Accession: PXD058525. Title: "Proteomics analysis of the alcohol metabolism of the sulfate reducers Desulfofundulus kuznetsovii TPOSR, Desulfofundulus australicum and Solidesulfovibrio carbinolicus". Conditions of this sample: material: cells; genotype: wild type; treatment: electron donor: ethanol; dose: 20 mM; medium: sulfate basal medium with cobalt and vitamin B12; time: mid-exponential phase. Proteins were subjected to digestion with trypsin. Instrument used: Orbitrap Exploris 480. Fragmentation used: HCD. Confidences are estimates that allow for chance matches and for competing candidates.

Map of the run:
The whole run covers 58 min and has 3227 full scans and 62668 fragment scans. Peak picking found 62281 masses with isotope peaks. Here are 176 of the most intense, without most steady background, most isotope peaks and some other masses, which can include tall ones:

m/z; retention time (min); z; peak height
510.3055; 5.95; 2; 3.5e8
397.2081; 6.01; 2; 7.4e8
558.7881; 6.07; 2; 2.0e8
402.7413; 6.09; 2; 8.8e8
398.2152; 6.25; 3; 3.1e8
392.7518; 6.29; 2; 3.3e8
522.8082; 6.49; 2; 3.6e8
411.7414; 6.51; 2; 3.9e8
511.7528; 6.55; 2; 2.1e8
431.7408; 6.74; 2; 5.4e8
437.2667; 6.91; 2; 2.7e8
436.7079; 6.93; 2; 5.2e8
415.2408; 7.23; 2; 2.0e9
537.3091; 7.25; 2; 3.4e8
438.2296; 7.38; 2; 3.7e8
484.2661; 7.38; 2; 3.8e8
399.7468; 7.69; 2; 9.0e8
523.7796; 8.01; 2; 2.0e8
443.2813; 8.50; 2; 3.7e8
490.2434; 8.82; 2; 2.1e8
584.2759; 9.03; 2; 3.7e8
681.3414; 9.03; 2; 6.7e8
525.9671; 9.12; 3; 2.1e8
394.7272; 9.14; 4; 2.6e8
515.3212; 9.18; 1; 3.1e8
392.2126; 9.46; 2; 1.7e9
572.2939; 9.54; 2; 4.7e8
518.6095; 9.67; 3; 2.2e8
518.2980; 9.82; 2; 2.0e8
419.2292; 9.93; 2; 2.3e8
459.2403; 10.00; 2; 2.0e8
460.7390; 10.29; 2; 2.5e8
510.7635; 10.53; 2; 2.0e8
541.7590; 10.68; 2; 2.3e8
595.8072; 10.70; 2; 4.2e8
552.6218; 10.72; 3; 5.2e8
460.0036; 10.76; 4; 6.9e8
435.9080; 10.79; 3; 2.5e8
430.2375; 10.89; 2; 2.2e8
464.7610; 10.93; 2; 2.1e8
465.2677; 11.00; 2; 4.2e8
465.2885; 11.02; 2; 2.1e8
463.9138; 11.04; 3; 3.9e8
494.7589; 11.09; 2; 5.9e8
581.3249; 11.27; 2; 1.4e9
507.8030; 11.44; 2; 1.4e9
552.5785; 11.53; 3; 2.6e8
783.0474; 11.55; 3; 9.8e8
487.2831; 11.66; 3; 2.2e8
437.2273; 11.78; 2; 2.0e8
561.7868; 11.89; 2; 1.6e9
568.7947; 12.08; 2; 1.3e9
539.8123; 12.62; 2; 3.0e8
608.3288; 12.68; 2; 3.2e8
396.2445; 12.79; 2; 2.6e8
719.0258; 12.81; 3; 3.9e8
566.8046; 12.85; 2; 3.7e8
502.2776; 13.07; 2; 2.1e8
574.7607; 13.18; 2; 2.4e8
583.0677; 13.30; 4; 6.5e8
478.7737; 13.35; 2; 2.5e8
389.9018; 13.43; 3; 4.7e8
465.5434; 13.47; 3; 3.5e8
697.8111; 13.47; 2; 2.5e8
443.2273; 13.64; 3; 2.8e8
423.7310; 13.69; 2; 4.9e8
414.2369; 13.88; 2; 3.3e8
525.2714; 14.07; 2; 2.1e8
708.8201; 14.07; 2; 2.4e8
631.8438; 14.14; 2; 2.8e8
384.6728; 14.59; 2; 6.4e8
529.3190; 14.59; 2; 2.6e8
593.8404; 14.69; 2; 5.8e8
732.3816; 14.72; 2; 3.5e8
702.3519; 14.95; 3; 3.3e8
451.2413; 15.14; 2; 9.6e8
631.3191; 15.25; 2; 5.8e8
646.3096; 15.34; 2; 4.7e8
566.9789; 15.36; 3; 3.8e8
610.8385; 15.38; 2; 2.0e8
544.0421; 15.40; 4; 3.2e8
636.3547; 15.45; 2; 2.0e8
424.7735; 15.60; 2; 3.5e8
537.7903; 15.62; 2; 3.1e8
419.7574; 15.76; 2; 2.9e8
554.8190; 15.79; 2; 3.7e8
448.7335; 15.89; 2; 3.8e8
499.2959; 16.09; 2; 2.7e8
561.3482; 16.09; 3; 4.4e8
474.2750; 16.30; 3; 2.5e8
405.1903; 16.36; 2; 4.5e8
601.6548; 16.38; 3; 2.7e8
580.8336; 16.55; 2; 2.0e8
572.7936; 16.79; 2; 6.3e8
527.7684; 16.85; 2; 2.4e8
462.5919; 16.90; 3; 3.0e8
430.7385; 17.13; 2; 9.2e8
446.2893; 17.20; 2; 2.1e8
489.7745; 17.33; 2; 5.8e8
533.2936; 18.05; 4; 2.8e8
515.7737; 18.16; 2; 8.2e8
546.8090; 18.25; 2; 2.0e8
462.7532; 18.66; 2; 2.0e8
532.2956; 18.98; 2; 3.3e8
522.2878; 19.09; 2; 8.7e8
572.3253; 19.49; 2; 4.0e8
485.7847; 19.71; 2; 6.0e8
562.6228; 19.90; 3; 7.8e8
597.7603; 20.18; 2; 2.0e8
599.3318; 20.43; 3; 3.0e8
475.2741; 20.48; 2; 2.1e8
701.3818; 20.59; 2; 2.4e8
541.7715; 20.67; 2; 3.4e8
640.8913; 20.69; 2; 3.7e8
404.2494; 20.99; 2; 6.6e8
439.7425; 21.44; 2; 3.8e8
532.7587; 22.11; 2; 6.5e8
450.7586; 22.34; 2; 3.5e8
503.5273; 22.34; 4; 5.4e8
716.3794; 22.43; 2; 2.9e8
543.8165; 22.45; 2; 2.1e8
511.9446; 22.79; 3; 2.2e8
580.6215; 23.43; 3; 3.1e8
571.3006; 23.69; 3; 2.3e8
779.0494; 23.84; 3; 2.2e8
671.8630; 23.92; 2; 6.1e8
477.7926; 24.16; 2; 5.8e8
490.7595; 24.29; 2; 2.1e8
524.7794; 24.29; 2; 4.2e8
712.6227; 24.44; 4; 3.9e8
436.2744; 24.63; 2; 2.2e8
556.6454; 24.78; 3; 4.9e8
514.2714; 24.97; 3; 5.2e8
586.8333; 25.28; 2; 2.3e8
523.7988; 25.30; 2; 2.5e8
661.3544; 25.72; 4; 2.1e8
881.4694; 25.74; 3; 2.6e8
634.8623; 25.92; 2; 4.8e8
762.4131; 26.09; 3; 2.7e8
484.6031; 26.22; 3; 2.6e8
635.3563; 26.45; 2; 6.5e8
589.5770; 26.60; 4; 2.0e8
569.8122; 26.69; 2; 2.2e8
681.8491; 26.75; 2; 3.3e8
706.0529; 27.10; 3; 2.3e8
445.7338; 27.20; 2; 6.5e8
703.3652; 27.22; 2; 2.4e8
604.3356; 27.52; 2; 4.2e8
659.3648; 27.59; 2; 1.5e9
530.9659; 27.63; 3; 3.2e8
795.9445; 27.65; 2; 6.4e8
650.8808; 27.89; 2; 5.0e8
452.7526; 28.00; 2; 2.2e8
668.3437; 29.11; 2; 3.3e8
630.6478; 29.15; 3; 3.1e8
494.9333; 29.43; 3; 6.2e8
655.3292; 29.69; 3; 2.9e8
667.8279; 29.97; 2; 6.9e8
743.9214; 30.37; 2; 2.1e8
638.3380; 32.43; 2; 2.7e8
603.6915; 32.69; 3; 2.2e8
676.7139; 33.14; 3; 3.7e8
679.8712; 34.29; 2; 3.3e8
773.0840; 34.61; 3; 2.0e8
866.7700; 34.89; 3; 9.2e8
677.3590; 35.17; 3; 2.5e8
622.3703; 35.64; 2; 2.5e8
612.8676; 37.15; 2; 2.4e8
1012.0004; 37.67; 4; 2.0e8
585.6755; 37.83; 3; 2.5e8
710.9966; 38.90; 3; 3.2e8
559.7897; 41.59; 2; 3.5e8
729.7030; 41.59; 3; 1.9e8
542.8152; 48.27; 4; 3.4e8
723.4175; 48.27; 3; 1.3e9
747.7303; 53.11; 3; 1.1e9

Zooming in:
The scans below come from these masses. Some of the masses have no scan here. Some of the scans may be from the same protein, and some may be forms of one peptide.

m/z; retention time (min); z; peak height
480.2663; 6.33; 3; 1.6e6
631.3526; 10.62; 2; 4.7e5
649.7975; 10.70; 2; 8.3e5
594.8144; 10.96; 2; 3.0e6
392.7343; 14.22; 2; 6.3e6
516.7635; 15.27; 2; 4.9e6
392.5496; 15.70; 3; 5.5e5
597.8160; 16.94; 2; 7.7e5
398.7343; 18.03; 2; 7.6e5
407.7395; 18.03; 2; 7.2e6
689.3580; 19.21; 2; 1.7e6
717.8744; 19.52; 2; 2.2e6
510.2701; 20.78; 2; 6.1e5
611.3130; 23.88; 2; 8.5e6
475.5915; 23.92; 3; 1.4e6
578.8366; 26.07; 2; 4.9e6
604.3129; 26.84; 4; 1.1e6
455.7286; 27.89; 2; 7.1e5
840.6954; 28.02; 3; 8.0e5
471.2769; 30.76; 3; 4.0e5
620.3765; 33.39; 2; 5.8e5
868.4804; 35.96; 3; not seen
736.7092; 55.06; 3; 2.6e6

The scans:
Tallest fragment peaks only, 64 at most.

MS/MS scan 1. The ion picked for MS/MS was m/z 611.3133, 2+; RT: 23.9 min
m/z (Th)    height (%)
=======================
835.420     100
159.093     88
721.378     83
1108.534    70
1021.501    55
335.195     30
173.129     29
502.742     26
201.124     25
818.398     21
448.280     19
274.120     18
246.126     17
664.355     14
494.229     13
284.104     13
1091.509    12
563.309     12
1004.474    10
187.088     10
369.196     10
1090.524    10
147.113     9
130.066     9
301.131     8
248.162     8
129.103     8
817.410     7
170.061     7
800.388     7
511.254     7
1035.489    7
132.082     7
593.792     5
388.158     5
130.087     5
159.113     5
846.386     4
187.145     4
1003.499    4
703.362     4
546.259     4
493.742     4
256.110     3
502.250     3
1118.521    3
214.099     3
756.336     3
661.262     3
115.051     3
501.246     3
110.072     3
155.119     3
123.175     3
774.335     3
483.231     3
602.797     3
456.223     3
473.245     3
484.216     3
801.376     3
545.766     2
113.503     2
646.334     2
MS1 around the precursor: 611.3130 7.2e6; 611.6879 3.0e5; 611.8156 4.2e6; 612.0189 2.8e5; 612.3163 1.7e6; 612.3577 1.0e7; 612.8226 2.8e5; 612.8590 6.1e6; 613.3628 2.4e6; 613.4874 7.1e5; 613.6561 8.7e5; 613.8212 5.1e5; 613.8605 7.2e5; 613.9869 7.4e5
Possible identities:
- ISWNGTDISTK | 0.99
Ion assignments:
y1-H2O	129.103
y1-NH3	130.087
y1	147.113
imm. W	159.093
a2	173.129
b2	201.124
SW-CO internal	246.126
y2	248.162
SW-H2O internal	256.110
SW internal	274.120
WN internal	301.131
y3	335.195
b3-H2O	369.196
y4	448.280
b4	501.246
y9-H2O++	502.250
y9-NH3++	502.742
y9++	511.254
y10-H2O++	545.766
y10-NH3++	546.259
y5	563.309
precursor-NH3++	602.797
y6	664.355
y7-H2O	703.362
y7	721.378
b7-H2O	756.336
y8-H2O	817.410
y8-NH3	818.398
y8	835.420
y9-H2O	1003.499
y9-NH3	1004.474
y9	1021.501
y10-H2O	1090.524
y10-NH3	1091.509
y10	1108.534

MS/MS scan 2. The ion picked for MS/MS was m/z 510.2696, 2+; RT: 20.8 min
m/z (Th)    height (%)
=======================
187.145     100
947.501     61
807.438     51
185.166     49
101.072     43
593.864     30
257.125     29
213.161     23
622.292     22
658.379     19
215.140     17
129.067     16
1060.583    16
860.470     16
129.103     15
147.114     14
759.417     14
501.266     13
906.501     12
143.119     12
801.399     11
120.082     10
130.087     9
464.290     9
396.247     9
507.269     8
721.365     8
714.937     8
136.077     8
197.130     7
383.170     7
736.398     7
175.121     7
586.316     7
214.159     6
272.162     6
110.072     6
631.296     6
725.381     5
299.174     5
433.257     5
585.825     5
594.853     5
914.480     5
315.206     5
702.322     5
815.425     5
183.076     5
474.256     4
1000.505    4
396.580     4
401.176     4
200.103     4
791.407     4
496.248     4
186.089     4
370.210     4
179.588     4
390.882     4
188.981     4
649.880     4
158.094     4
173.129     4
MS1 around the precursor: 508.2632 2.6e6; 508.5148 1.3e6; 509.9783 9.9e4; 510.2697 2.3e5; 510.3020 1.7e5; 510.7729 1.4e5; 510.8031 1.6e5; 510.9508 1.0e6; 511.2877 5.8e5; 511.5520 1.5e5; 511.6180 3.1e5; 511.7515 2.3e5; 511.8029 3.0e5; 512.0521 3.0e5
Possible identities:
- QGLVDGAGFR | 0.99
Ion assignments:
a1	101.072
imm. F	120.082
a2	158.094
y1	175.121
b2	186.089
b3	299.174
b5-NH3	496.248
precursor-H2O++	501.266
y5	507.269
y6	622.292
y7	721.365
Looks chimeric with: TLGAQISTTGHFAVK (3+, m/z 510.95): y1 147.114, b2 215.140, b3 272.162, y4 464.290, y7 759.417, y8 860.470, y9 947.501, y10 1060.583

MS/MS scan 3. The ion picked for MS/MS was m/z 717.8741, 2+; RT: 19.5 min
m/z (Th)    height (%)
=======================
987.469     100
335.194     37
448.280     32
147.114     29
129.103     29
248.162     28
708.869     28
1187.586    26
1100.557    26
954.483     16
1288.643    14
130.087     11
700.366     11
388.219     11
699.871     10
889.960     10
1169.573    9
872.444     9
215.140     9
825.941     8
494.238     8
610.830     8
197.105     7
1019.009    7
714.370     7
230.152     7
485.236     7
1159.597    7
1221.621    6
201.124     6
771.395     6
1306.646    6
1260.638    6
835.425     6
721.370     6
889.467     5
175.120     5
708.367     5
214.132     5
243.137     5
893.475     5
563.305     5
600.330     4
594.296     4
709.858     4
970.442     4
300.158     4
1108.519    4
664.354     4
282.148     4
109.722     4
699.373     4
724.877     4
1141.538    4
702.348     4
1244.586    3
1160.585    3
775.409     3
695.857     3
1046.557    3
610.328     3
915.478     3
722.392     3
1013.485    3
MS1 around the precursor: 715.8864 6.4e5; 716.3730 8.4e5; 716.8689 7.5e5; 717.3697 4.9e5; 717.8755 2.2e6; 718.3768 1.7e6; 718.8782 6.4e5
Against scan 1, the neutral mass is about 213.12 Da heavier. The peaks in common include scan 1's y2, y3, y4, y5, y6, y7, y8 and y10. Moved by the same mass: scan 1's b4 to 714.370 (b6 here).
Possible identities:
- GRISWNGTDISTK | 0.99
Ion assignments:
y1-H2O	129.103
y1-NH3	130.087
y1	147.114
b2-NH3	197.105
IS internal	201.124
b2	214.132
y2-H2O	230.152
y2	248.162
y3	335.194
y4	448.280
b9-H2O++	485.236
b9++	494.238
y5	563.305
b11++	594.296
b5	600.330
y6	664.354
precursor-H2O++	708.869
b6	714.370
y7	721.370
b7	771.395
y8	835.425
b8	872.444
b9-NH3	970.442
b9	987.469
b10	1100.557
y10	1108.519
a11	1159.597
b11-H2O	1169.573
b11	1187.586
y11	1221.621
a12	1260.638
b12	1288.643

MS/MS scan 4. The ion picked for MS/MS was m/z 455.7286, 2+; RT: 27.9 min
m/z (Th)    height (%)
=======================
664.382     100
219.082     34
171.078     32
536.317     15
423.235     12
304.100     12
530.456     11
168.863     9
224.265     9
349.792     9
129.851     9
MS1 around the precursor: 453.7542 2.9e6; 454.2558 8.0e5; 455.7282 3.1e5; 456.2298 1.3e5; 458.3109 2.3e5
Possible identities:
- DMGALFTR | 0.99
Ion assignments:
a2	219.082
b3	304.100
y3	423.235
y4	536.317
y6	664.382

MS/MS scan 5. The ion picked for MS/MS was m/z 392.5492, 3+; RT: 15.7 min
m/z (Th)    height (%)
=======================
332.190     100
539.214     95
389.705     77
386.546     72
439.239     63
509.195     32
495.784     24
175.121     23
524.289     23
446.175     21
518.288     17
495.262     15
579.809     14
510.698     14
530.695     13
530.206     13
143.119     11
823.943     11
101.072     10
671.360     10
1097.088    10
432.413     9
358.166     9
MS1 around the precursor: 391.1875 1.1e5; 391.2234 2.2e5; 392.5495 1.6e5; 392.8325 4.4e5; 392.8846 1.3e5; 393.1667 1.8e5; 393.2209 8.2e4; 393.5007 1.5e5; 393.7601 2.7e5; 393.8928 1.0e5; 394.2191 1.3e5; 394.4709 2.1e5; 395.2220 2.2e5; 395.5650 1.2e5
Possible identities:
- QGLVDGAGFRR | 0.99
Ion assignments:
a1	101.072
y1	175.121
y6++	332.190
precursor-H2O+++	386.546
y7++	389.705
y8++	439.239
b5-H2O	495.262
y9++	495.784
y4-NH3	518.288
y10++	524.289

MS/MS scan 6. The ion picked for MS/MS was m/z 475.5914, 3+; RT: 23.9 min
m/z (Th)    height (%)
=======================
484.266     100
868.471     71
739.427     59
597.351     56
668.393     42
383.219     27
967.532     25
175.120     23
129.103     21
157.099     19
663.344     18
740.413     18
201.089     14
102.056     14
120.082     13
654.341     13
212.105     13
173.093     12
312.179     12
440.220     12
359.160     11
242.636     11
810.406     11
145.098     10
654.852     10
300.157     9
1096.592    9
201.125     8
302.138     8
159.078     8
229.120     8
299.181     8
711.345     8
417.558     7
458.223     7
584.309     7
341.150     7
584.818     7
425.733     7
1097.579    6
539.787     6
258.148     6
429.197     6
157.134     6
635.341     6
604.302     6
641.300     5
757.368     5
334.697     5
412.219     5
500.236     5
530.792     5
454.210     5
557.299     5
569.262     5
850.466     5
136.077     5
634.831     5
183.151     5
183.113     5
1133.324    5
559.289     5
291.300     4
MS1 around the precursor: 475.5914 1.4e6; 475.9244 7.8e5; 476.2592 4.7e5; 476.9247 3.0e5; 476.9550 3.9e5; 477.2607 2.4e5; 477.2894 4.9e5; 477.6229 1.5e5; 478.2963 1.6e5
Possible identities:
- VGTAEVEAALTAHR | 0.99
Ion assignments:
imm. E	102.056
a2	129.103
TA-CO internal	145.098
b2	157.099
GT internal	159.078
TA internal	173.093
y1	175.120
AE internal	201.089
EV-CO internal	201.125
EV internal	229.120
y4++	242.636
b3	258.148
y5++	299.181
AEV internal	300.157
TAE internal	302.138
y2	312.179
y6++	334.697
GTAE internal	359.160
y3	383.219
y8-H2O++	425.733
b5-H2O	440.220
b5	458.223
y4	484.266
y10-H2O++	539.787
b6	557.299
y11++	584.309
y5	597.351
y12++	634.831
y13-H2O++	654.341
y13++	663.344
y6	668.393
y7	739.427
b8	757.368
b9-H2O	810.406
y8-H2O	850.466
y8	868.471
y9	967.532
y10	1096.592

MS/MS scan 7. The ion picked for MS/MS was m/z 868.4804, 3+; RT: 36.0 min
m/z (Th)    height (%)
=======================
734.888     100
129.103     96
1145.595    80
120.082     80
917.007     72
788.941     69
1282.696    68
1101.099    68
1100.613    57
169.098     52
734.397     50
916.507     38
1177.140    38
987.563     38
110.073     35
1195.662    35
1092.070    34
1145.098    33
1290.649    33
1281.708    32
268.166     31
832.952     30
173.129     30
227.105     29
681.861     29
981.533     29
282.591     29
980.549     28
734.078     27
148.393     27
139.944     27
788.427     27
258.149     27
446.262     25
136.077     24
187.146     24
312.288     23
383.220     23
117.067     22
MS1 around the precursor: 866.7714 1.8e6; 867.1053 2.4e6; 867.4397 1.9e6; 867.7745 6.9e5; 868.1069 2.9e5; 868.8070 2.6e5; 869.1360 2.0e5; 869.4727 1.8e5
Possible identities: no confident match

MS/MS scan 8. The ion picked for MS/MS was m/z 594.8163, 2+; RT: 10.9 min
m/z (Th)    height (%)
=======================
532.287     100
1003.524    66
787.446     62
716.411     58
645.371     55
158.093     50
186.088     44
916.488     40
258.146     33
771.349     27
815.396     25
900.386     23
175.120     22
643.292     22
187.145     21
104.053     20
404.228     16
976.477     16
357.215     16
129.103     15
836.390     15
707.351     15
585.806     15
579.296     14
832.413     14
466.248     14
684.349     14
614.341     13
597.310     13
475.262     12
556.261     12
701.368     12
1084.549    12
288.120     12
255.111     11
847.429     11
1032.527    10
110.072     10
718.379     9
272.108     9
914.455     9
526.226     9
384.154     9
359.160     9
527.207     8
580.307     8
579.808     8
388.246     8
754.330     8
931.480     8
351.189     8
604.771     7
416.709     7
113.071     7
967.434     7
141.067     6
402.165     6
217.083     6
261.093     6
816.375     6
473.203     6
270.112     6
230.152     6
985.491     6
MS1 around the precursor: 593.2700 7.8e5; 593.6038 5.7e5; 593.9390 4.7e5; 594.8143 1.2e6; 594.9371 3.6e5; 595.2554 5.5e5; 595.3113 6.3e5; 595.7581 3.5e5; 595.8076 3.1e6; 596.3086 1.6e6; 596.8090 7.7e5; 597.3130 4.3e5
Possible identities:
- SGIVMSPEGRR | 0.99
Ion assignments:
imm. M	104.053
y1-NH3	158.093
y1	175.120
a3	230.152
b3	258.146
y6++	351.189
b4	357.215
y3	388.246
y7++	416.709
y8++	466.248
precursor-H2O++	585.806
y5-NH3	597.310
y5	614.341
y6-NH3	684.349
y6	701.368
y7-NH3	815.396
y7	832.413
y8-NH3	914.455
y8	931.480
y10-NH3	1084.549

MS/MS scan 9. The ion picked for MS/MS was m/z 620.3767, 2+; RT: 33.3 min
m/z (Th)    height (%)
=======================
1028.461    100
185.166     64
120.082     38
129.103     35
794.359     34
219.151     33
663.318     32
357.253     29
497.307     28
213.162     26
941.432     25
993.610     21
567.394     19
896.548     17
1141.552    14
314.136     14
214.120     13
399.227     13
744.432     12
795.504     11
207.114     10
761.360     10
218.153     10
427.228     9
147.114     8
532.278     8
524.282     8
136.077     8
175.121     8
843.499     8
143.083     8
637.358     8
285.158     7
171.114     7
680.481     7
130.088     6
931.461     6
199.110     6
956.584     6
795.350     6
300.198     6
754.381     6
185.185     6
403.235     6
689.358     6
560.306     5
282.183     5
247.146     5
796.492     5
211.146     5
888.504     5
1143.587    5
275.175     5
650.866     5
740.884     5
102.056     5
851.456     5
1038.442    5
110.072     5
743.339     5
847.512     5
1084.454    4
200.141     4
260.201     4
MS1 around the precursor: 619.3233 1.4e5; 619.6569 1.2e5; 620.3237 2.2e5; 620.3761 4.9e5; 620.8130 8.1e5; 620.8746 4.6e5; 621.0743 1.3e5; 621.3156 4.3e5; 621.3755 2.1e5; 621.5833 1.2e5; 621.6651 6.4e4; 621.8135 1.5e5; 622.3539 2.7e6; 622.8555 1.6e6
Possible identities:
- FVPTDIPIPLK | 0.99
Ion assignments:
imm. F	120.082
y1-H2O	129.103
y1-NH3	130.088
y1	147.114
a2	219.151
b2	247.146
y2	260.201
PTD internal	314.136
y3	357.253
y9++	497.307
y5	567.394
PTDIPI internal	637.358
y6	680.481
y7	795.504
y8	896.548
y9	993.610
Looks chimeric with: VLSFMMEVER (2+, m/z 620.81): y1 175.121, b2 213.162, y3 403.235, y4 532.278, y5 663.318, y6 794.359, y7 941.432, y8 1028.461, y9 1141.552

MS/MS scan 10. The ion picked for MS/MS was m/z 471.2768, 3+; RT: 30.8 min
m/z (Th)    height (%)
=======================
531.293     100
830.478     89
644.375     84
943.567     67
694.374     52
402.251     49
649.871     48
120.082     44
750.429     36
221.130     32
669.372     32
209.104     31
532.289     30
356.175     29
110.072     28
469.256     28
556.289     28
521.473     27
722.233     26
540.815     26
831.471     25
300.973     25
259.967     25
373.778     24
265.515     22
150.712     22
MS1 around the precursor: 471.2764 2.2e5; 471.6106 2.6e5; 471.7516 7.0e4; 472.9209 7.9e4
Possible identities:
- IFAHLSVLENLR | 0.99
Ion assignments:
imm. H	110.072
imm. F	120.082
AH internal	209.104
FAH internal	356.175
y3	402.251
b4	469.256
y4	531.293
y9-NH3++	532.289
y9++	540.815
y5	644.375
y11++	649.871
b6	669.372
b7-H2O	750.429
y7	830.478
y8	943.567

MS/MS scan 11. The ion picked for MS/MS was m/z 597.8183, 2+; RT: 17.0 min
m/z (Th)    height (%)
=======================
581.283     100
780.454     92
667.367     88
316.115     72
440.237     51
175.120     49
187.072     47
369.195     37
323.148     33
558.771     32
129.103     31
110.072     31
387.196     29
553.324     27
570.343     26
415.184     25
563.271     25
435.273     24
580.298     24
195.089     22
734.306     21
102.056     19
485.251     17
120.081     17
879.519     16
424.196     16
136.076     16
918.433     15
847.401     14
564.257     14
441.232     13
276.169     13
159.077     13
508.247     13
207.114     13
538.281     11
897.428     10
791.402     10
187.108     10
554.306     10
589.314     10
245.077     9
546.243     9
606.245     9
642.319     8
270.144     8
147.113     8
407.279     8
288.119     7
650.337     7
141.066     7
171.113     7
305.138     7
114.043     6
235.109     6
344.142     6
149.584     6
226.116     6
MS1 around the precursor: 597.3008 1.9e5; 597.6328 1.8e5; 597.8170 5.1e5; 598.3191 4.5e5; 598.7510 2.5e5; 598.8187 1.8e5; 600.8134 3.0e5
Possible identities:
- ADEVLNIAGHR | 0.99
Ion assignments:
imm. E	102.056
imm. H	110.072
a2	159.077
y1	175.120
b2	187.072
GH internal	195.089
DE internal	245.077
a3	288.119
b3	316.115
y3	369.195
b4	415.184
y4	440.237
y5	553.324
b6	642.319
y6-NH3	650.337
y6	667.367
y7	780.454
y8	879.519

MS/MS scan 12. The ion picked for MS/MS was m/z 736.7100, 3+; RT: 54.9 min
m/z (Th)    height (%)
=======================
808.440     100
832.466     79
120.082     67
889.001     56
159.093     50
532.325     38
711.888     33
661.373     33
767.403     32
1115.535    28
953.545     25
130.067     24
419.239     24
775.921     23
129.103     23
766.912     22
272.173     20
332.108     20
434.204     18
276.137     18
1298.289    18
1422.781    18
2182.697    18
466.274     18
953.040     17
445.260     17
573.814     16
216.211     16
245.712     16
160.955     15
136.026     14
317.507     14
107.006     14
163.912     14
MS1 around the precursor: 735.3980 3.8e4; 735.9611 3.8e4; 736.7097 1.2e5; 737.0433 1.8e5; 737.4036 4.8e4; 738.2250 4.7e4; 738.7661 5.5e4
Possible identities:
- SDEAGIAKDIDWVFELFPR | 0.90
Ion assignments:
imm. F	120.082
imm. W	159.093
y2	272.173
b3	332.108
y3	419.239
y4	532.325
y5	661.373
y6	808.440
b11	1115.535

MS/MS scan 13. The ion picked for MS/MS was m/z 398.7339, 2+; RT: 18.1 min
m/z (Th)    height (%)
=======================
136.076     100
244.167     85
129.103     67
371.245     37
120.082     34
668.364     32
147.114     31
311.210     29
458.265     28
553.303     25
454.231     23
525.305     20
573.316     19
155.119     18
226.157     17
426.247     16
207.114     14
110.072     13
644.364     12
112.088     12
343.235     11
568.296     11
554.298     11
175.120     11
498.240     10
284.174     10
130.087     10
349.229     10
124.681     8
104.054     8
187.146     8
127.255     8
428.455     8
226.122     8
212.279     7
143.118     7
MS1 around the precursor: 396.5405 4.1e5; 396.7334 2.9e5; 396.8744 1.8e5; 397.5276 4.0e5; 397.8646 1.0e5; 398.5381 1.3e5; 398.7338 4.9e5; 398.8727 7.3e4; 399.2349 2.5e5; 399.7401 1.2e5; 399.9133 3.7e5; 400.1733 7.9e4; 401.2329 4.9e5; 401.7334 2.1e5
Possible identities:
- GVS[Dehydrated]LDVPK | 0.80
- GVSLD[Dehydrated]VPK | 0.05
Too few site-determining ions to place the modification firmly.
Ion assignments (top candidate):
a2	129.103
y1-NH3	130.087
y1	147.114
b3	226.122
y2-H2O	226.157
y2	244.167
y3	343.235
b5	454.231
y4	458.265
a6	525.305
b6	553.303

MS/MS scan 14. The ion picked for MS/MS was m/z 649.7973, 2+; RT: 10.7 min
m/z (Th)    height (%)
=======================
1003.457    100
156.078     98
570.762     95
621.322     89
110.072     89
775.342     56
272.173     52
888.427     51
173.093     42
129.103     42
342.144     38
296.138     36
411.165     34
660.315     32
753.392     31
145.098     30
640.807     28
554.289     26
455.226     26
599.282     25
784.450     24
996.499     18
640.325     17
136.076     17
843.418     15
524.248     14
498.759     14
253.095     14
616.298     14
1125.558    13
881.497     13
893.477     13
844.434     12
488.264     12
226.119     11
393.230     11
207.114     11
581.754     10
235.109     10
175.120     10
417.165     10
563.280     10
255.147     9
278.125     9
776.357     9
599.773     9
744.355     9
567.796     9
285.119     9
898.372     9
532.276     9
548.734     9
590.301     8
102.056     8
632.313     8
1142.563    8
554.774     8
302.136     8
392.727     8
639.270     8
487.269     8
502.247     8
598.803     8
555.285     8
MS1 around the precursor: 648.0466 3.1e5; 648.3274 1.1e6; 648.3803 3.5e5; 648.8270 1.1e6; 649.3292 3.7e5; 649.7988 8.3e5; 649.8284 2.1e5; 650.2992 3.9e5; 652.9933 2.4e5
Possible identities:
- TGHDIDMQEPR | 0.99
Ion assignments:
imm. E	102.056
imm. H	110.072
y1	175.120
HD internal	253.095
y2-NH3	255.147
y2	272.173
b3-H2O	278.125
b3	296.138
b4	411.165
b5	524.248
y9++	570.762
b6	639.270
y5	660.315
y6	775.342
y7	888.427
b8	898.372
y8	1003.457

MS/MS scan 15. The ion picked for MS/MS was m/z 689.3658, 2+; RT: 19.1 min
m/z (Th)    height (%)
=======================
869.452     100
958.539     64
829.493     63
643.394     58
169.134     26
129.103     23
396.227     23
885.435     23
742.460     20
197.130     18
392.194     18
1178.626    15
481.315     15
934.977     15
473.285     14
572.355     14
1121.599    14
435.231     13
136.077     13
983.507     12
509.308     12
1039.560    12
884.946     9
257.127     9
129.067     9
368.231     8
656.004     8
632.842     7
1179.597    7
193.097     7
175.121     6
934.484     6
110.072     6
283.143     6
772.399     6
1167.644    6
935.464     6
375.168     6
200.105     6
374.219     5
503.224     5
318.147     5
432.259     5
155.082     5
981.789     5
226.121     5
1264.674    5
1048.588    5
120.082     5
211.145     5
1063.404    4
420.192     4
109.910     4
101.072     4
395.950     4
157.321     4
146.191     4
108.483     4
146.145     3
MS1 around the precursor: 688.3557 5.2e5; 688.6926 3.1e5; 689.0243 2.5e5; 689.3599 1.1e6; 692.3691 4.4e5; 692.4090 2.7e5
Possible identities:
- AGAGYESVAVVQAR | 0.99
Ion assignments:
a2	101.072
b2	129.067
imm. Y	136.077
y1	175.121
b3	200.105
b4	257.127
y3	374.219
a5	392.194
b5	420.192
y4	473.285
y5	572.355
y6	643.394
y7	742.460
y8	829.493
y9	958.539
y10	1121.599
y11	1178.626
Looks chimeric with: LPQGLPPQDVSAR (2+, m/z 689.38): b2 211.145, b4 396.227, y4 432.259, y7 772.399, y8 869.452, y10 1039.560, y12 1264.674

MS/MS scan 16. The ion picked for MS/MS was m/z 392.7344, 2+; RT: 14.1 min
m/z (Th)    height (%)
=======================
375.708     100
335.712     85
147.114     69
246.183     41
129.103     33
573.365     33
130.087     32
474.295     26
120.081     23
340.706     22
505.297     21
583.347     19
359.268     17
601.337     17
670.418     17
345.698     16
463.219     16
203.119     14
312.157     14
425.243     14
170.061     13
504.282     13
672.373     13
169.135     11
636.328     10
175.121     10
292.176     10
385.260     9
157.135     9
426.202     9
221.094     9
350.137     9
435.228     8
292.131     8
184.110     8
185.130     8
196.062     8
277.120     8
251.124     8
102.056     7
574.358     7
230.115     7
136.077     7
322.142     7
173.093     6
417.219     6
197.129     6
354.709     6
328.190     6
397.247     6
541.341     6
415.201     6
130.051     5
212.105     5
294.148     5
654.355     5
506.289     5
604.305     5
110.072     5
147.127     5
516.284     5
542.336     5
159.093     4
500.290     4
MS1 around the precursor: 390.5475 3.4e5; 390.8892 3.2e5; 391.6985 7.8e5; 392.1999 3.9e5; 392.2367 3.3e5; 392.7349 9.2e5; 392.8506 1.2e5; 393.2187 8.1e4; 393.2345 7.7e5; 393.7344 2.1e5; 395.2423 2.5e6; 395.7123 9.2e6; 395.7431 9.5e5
Possible identities:
- NPVDIVK | 0.99
Ion assignments:
y1-H2O	129.103
y1-NH3	130.087
y1	147.114
a2	184.110
b2	212.105
y2	246.183
b3-NH3	294.148
PVD internal	312.157
VDI internal	328.190
y6++	335.712
y3	359.268
PVDI internal	425.243
b4	426.202
y4	474.295
y5	573.365
y6	670.418

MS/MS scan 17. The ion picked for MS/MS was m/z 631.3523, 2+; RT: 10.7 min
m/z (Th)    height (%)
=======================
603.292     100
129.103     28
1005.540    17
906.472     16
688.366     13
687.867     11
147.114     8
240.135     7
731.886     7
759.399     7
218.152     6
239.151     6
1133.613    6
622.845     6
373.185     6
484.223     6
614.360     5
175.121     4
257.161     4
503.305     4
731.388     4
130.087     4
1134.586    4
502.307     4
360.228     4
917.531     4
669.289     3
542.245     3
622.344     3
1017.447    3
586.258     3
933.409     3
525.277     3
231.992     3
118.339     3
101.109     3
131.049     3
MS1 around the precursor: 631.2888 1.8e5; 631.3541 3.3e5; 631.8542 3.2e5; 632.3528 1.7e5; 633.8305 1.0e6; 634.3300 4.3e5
Possible identities:
- KQVFAGEAAAAAK | 0.99
Ion assignments:
a1	101.109
y1-H2O	129.103
y1-NH3	130.087
y1	147.114
y2	218.152
b2-H2O	239.151
b2-NH3	240.135
b2	257.161
y4	360.228
y6	502.307
b4	503.305
precursor-H2O++	622.344
precursor-NH3++	622.845
y8	688.366
y9	759.399
y10	906.472
y11	1005.540
y12	1133.613

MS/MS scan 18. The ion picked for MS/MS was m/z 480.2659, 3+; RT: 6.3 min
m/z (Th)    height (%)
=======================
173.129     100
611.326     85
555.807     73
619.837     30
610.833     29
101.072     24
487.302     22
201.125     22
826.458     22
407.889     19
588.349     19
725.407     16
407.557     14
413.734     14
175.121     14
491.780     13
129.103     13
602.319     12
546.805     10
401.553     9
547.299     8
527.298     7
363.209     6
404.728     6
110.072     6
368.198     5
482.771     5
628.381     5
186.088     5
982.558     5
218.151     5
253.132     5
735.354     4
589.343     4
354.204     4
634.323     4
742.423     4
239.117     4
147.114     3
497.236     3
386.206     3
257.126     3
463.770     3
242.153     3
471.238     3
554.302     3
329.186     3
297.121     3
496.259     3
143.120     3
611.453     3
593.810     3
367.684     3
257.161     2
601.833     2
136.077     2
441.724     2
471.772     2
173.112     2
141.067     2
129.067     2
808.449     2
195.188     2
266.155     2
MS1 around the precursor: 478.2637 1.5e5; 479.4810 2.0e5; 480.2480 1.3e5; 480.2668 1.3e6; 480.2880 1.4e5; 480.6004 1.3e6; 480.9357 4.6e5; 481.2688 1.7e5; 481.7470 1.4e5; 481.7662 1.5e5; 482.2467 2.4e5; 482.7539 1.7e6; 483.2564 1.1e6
Possible identities:
- SLQGAGVTHTPSKR | 0.99
Ion assignments:
imm. Q	101.072
imm. H	110.072
GA internal	129.067
a2	173.129
y1	175.121
QG internal	186.088
b2	201.125
TH internal	239.117
LQ internal	242.153
QGA internal	257.126
b3	329.186
y6-H2O++	354.204
y6++	363.209
b4-H2O	368.198
b4	386.206
y7-H2O++	404.728
y7++	413.734
y9-H2O++	482.771
y4	487.302
y9++	491.780
b6-H2O	496.259
b6-NH3	497.236
y10++	527.298
y11-H2O++	546.805
y11-NH3++	547.299
y11++	555.807
y5	588.349
y12-H2O++	610.833
y12-NH3++	611.326
y12++	619.837
y6	725.407
y7-H2O	808.449
y7	826.458
y9	982.558

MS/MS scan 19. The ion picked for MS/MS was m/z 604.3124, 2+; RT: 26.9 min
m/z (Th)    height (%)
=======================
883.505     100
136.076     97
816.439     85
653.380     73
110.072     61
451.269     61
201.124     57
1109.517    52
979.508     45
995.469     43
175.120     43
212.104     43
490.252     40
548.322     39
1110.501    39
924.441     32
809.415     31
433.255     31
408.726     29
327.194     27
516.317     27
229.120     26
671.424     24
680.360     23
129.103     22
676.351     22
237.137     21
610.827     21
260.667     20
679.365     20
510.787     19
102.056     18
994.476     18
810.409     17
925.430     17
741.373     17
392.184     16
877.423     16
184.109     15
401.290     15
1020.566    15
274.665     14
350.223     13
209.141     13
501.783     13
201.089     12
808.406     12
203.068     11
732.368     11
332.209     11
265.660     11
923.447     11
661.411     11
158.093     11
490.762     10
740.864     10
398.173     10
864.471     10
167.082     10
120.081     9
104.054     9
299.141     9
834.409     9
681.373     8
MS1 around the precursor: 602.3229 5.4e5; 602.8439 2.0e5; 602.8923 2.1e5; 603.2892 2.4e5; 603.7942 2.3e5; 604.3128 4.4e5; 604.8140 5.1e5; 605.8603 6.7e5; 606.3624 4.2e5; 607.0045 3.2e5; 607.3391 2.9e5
Possible identities:
- DLYYHDLLR | 0.99
Ion assignments:
imm. H	110.072
imm. Y	136.076
y1-NH3	158.093
y1	175.120
a2	201.124
b2	229.120
y5++	327.194
b3	392.184
y3	401.290
y6++	408.726
y7++	490.252
y4	516.317
y5	653.380
y6	816.439
y7	979.508
Looks chimeric with: HVITPLSDAEMAEHPDQALLAR (4+, m/z 604.31): b2 237.137, b3 350.223, b4 451.269, b5 548.322, b6 661.411, y6 671.424, y8 883.505, y9 1020.566

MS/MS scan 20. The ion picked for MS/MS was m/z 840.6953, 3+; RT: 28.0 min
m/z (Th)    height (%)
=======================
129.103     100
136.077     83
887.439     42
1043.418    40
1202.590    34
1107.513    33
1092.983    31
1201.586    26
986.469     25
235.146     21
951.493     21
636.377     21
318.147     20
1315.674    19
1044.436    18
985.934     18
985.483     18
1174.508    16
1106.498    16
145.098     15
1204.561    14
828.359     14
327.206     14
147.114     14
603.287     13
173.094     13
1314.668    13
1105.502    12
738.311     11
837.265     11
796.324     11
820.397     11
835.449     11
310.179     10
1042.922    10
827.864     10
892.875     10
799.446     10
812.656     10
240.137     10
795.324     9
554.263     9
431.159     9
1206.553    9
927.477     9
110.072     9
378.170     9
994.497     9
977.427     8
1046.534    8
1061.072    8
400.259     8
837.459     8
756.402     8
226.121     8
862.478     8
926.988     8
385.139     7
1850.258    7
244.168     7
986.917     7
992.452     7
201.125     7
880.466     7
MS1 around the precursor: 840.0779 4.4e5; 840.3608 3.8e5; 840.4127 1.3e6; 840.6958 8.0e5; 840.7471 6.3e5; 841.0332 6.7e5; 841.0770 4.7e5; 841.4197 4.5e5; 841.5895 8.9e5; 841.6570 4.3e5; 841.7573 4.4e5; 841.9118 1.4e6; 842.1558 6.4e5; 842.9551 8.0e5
Possible identities: not identified

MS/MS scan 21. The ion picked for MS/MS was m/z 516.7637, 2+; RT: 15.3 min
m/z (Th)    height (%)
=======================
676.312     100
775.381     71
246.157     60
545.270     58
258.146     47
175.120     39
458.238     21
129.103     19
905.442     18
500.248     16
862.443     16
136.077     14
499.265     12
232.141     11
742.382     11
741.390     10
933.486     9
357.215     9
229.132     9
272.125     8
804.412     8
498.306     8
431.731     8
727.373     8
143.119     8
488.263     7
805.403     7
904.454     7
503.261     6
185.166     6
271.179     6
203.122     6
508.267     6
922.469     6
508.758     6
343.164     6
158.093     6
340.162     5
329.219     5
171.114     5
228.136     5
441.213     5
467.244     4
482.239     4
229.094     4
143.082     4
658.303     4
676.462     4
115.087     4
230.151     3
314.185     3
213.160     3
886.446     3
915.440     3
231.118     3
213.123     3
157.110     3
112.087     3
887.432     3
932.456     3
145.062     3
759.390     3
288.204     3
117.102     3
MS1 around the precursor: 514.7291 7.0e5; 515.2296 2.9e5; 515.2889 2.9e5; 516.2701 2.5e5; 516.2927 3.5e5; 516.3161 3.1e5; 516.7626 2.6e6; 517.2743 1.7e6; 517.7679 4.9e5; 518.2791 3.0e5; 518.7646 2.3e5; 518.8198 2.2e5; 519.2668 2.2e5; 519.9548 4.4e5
Compared with scan 8, this peptide measures about 156.11 Da lighter. Shared peaks include that scan's b3, b4 and y1. Shifted by that mass: that scan's y3 to 232.141 (y2 here), y5 to 458.238 (y4 here), y6 to 545.270 (y5 here), y7 to 676.312 (y6 here), y8 to 775.381 (y7 here).
Possible identities:
- SGIVMSPEGR | 0.99
Ion assignments:
imm. R-NH3	112.087
GI-CO internal	143.119
b2	145.062
y1-H2O	157.110
y1-NH3	158.093
GI internal	171.114
y1	175.120
IV-CO internal	185.166
VM-CO internal	203.122
IV internal	213.160
a3	230.151
VM internal	231.118
y2	232.141
b3	258.146
a4	329.219
b4	357.215
y4-NH3	441.213
y4	458.238
y5	545.270
y6-H2O	658.303
y6	676.312
y7	775.381

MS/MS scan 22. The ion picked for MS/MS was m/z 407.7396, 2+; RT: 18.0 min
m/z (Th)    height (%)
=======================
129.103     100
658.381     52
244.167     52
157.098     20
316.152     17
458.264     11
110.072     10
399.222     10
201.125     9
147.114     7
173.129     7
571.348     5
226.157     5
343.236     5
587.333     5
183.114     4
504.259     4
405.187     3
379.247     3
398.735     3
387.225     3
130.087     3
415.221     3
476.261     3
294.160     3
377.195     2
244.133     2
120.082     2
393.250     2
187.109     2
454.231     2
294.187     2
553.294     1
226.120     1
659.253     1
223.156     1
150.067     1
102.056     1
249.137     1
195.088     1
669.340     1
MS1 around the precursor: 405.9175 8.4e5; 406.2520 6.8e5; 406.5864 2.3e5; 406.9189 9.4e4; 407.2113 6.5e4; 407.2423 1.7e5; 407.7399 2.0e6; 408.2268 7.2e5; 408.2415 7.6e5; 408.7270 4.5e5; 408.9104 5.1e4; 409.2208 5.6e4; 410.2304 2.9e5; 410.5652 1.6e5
Possible identities:
- GVSLDVPK | 0.99
Ion assignments:
a2	129.103
y1-NH3	130.087
y1	147.114
b2	157.098
SL-CO internal	173.129
SL-H2O internal	183.114
VS internal	187.109
SL internal	201.125
b3-H2O	226.120
y2-H2O	226.157
b3	244.133
y2	244.167
SLD internal	316.152
y3	343.236
precursor-H2O++	398.735
precursor-NH3++	399.222
VSLD internal	415.221
b5-H2O	454.231
y4	458.264
y5	571.348
y6	658.381

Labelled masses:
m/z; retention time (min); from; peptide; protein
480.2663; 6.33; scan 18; SLQGAGVTHTPSKR; Biotin synthase (A0A4P6HJL7)
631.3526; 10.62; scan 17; KQVFAGEAAAAAK; N-acylneuraminate-9-phosphate synthase (A0A4P6I381)
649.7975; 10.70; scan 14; TGHDIDMQEPR; acs
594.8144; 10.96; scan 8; SGIVMSPEGRR; ABC transporter ATP-binding protein (A0A4P6HNV0)
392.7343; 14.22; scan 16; NPVDIVK; ABC transporter ATP-binding protein (A0A4P6HNV0)
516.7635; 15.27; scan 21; SGIVMSPEGR; ABC transporter ATP-binding protein (A0A4P6HNV0)
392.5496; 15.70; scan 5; QGLVDGAGFRR; Uncharacterized protein (A0A4P6HLB8)
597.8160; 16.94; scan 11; ADEVLNIAGHR; acs
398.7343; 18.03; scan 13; GVS[Dehydrated]LDVPK (site uncertain); ABC transporter ATP-binding protein (A0A4P6HNV0)
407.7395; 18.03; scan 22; GVSLDVPK; ABC transporter ATP-binding protein (A0A4P6HNV0)
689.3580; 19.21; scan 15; AGAGYESVAVVQAR; Biotin synthase (A0A4P6HJL7)
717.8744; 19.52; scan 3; GRISWNGTDISTK; ABC transporter ATP-binding protein (A0A4P6HNV0)
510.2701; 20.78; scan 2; QGLVDGAGFR; Uncharacterized protein (A0A4P6HLB8)
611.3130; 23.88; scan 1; ISWNGTDISTK; ABC transporter ATP-binding protein (A0A4P6HNV0)
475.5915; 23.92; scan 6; VGTAEVEAALTAHR; acs
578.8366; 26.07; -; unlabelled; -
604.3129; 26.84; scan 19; DLYYHDLLR; acs
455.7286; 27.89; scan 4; DMGALFTR; N-acylneuraminate-9-phosphate synthase (A0A4P6I381)
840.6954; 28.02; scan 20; unlabelled; -
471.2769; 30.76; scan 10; IFAHLSVLENLR; ABC transporter ATP-binding protein (A0A4P6HNV0)
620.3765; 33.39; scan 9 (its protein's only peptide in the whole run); FVPTDIPIPLK; coaX (rests on one peptide)
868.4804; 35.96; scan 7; unlabelled; -
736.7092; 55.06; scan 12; SDEAGIAKDIDWVFELFPR; ABC transporter ATP-binding protein (A0A4P6HNV0)

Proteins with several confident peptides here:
- Scans 1, 3, 8, 10, 12, 13, 16, 21 and 22: 8 peptides of ABC transporter ATP-binding protein (C3Y92_17480, A0A4P6HNV0, Solidesulfovibrio carbinolicus). These scans cover residues 19-26, 56-98 and 105-123 of its 234 residues.
- Scans 2 and 5: 2 peptides of Uncharacterized protein (C3Y92_11305, A0A4P6HLB8, Solidesulfovibrio carbinolicus). These scans cover residues 80-90 of its 101 residues.
- Scans 4 and 17: 2 peptides of N-acylneuraminate-9-phosphate synthase (C3Y92_14295, A0A4P6I381, Solidesulfovibrio carbinolicus). These scans cover residues 59-66 and 279-291 of its 371 residues.
- Scans 6, 11, 14 and 19: 4 peptides of Acetate--CoA ligase (acs, A0A4P6HQ74, Solidesulfovibrio carbinolicus). These scans cover residues 231-250 and 523-547 of its 635 residues.
- Scans 15 and 18: 2 peptides of Biotin synthase (C3Y92_08760, A0A4P6HJL7, Solidesulfovibrio carbinolicus). These scans cover residues 13-26 and 208-221 of its 259 residues.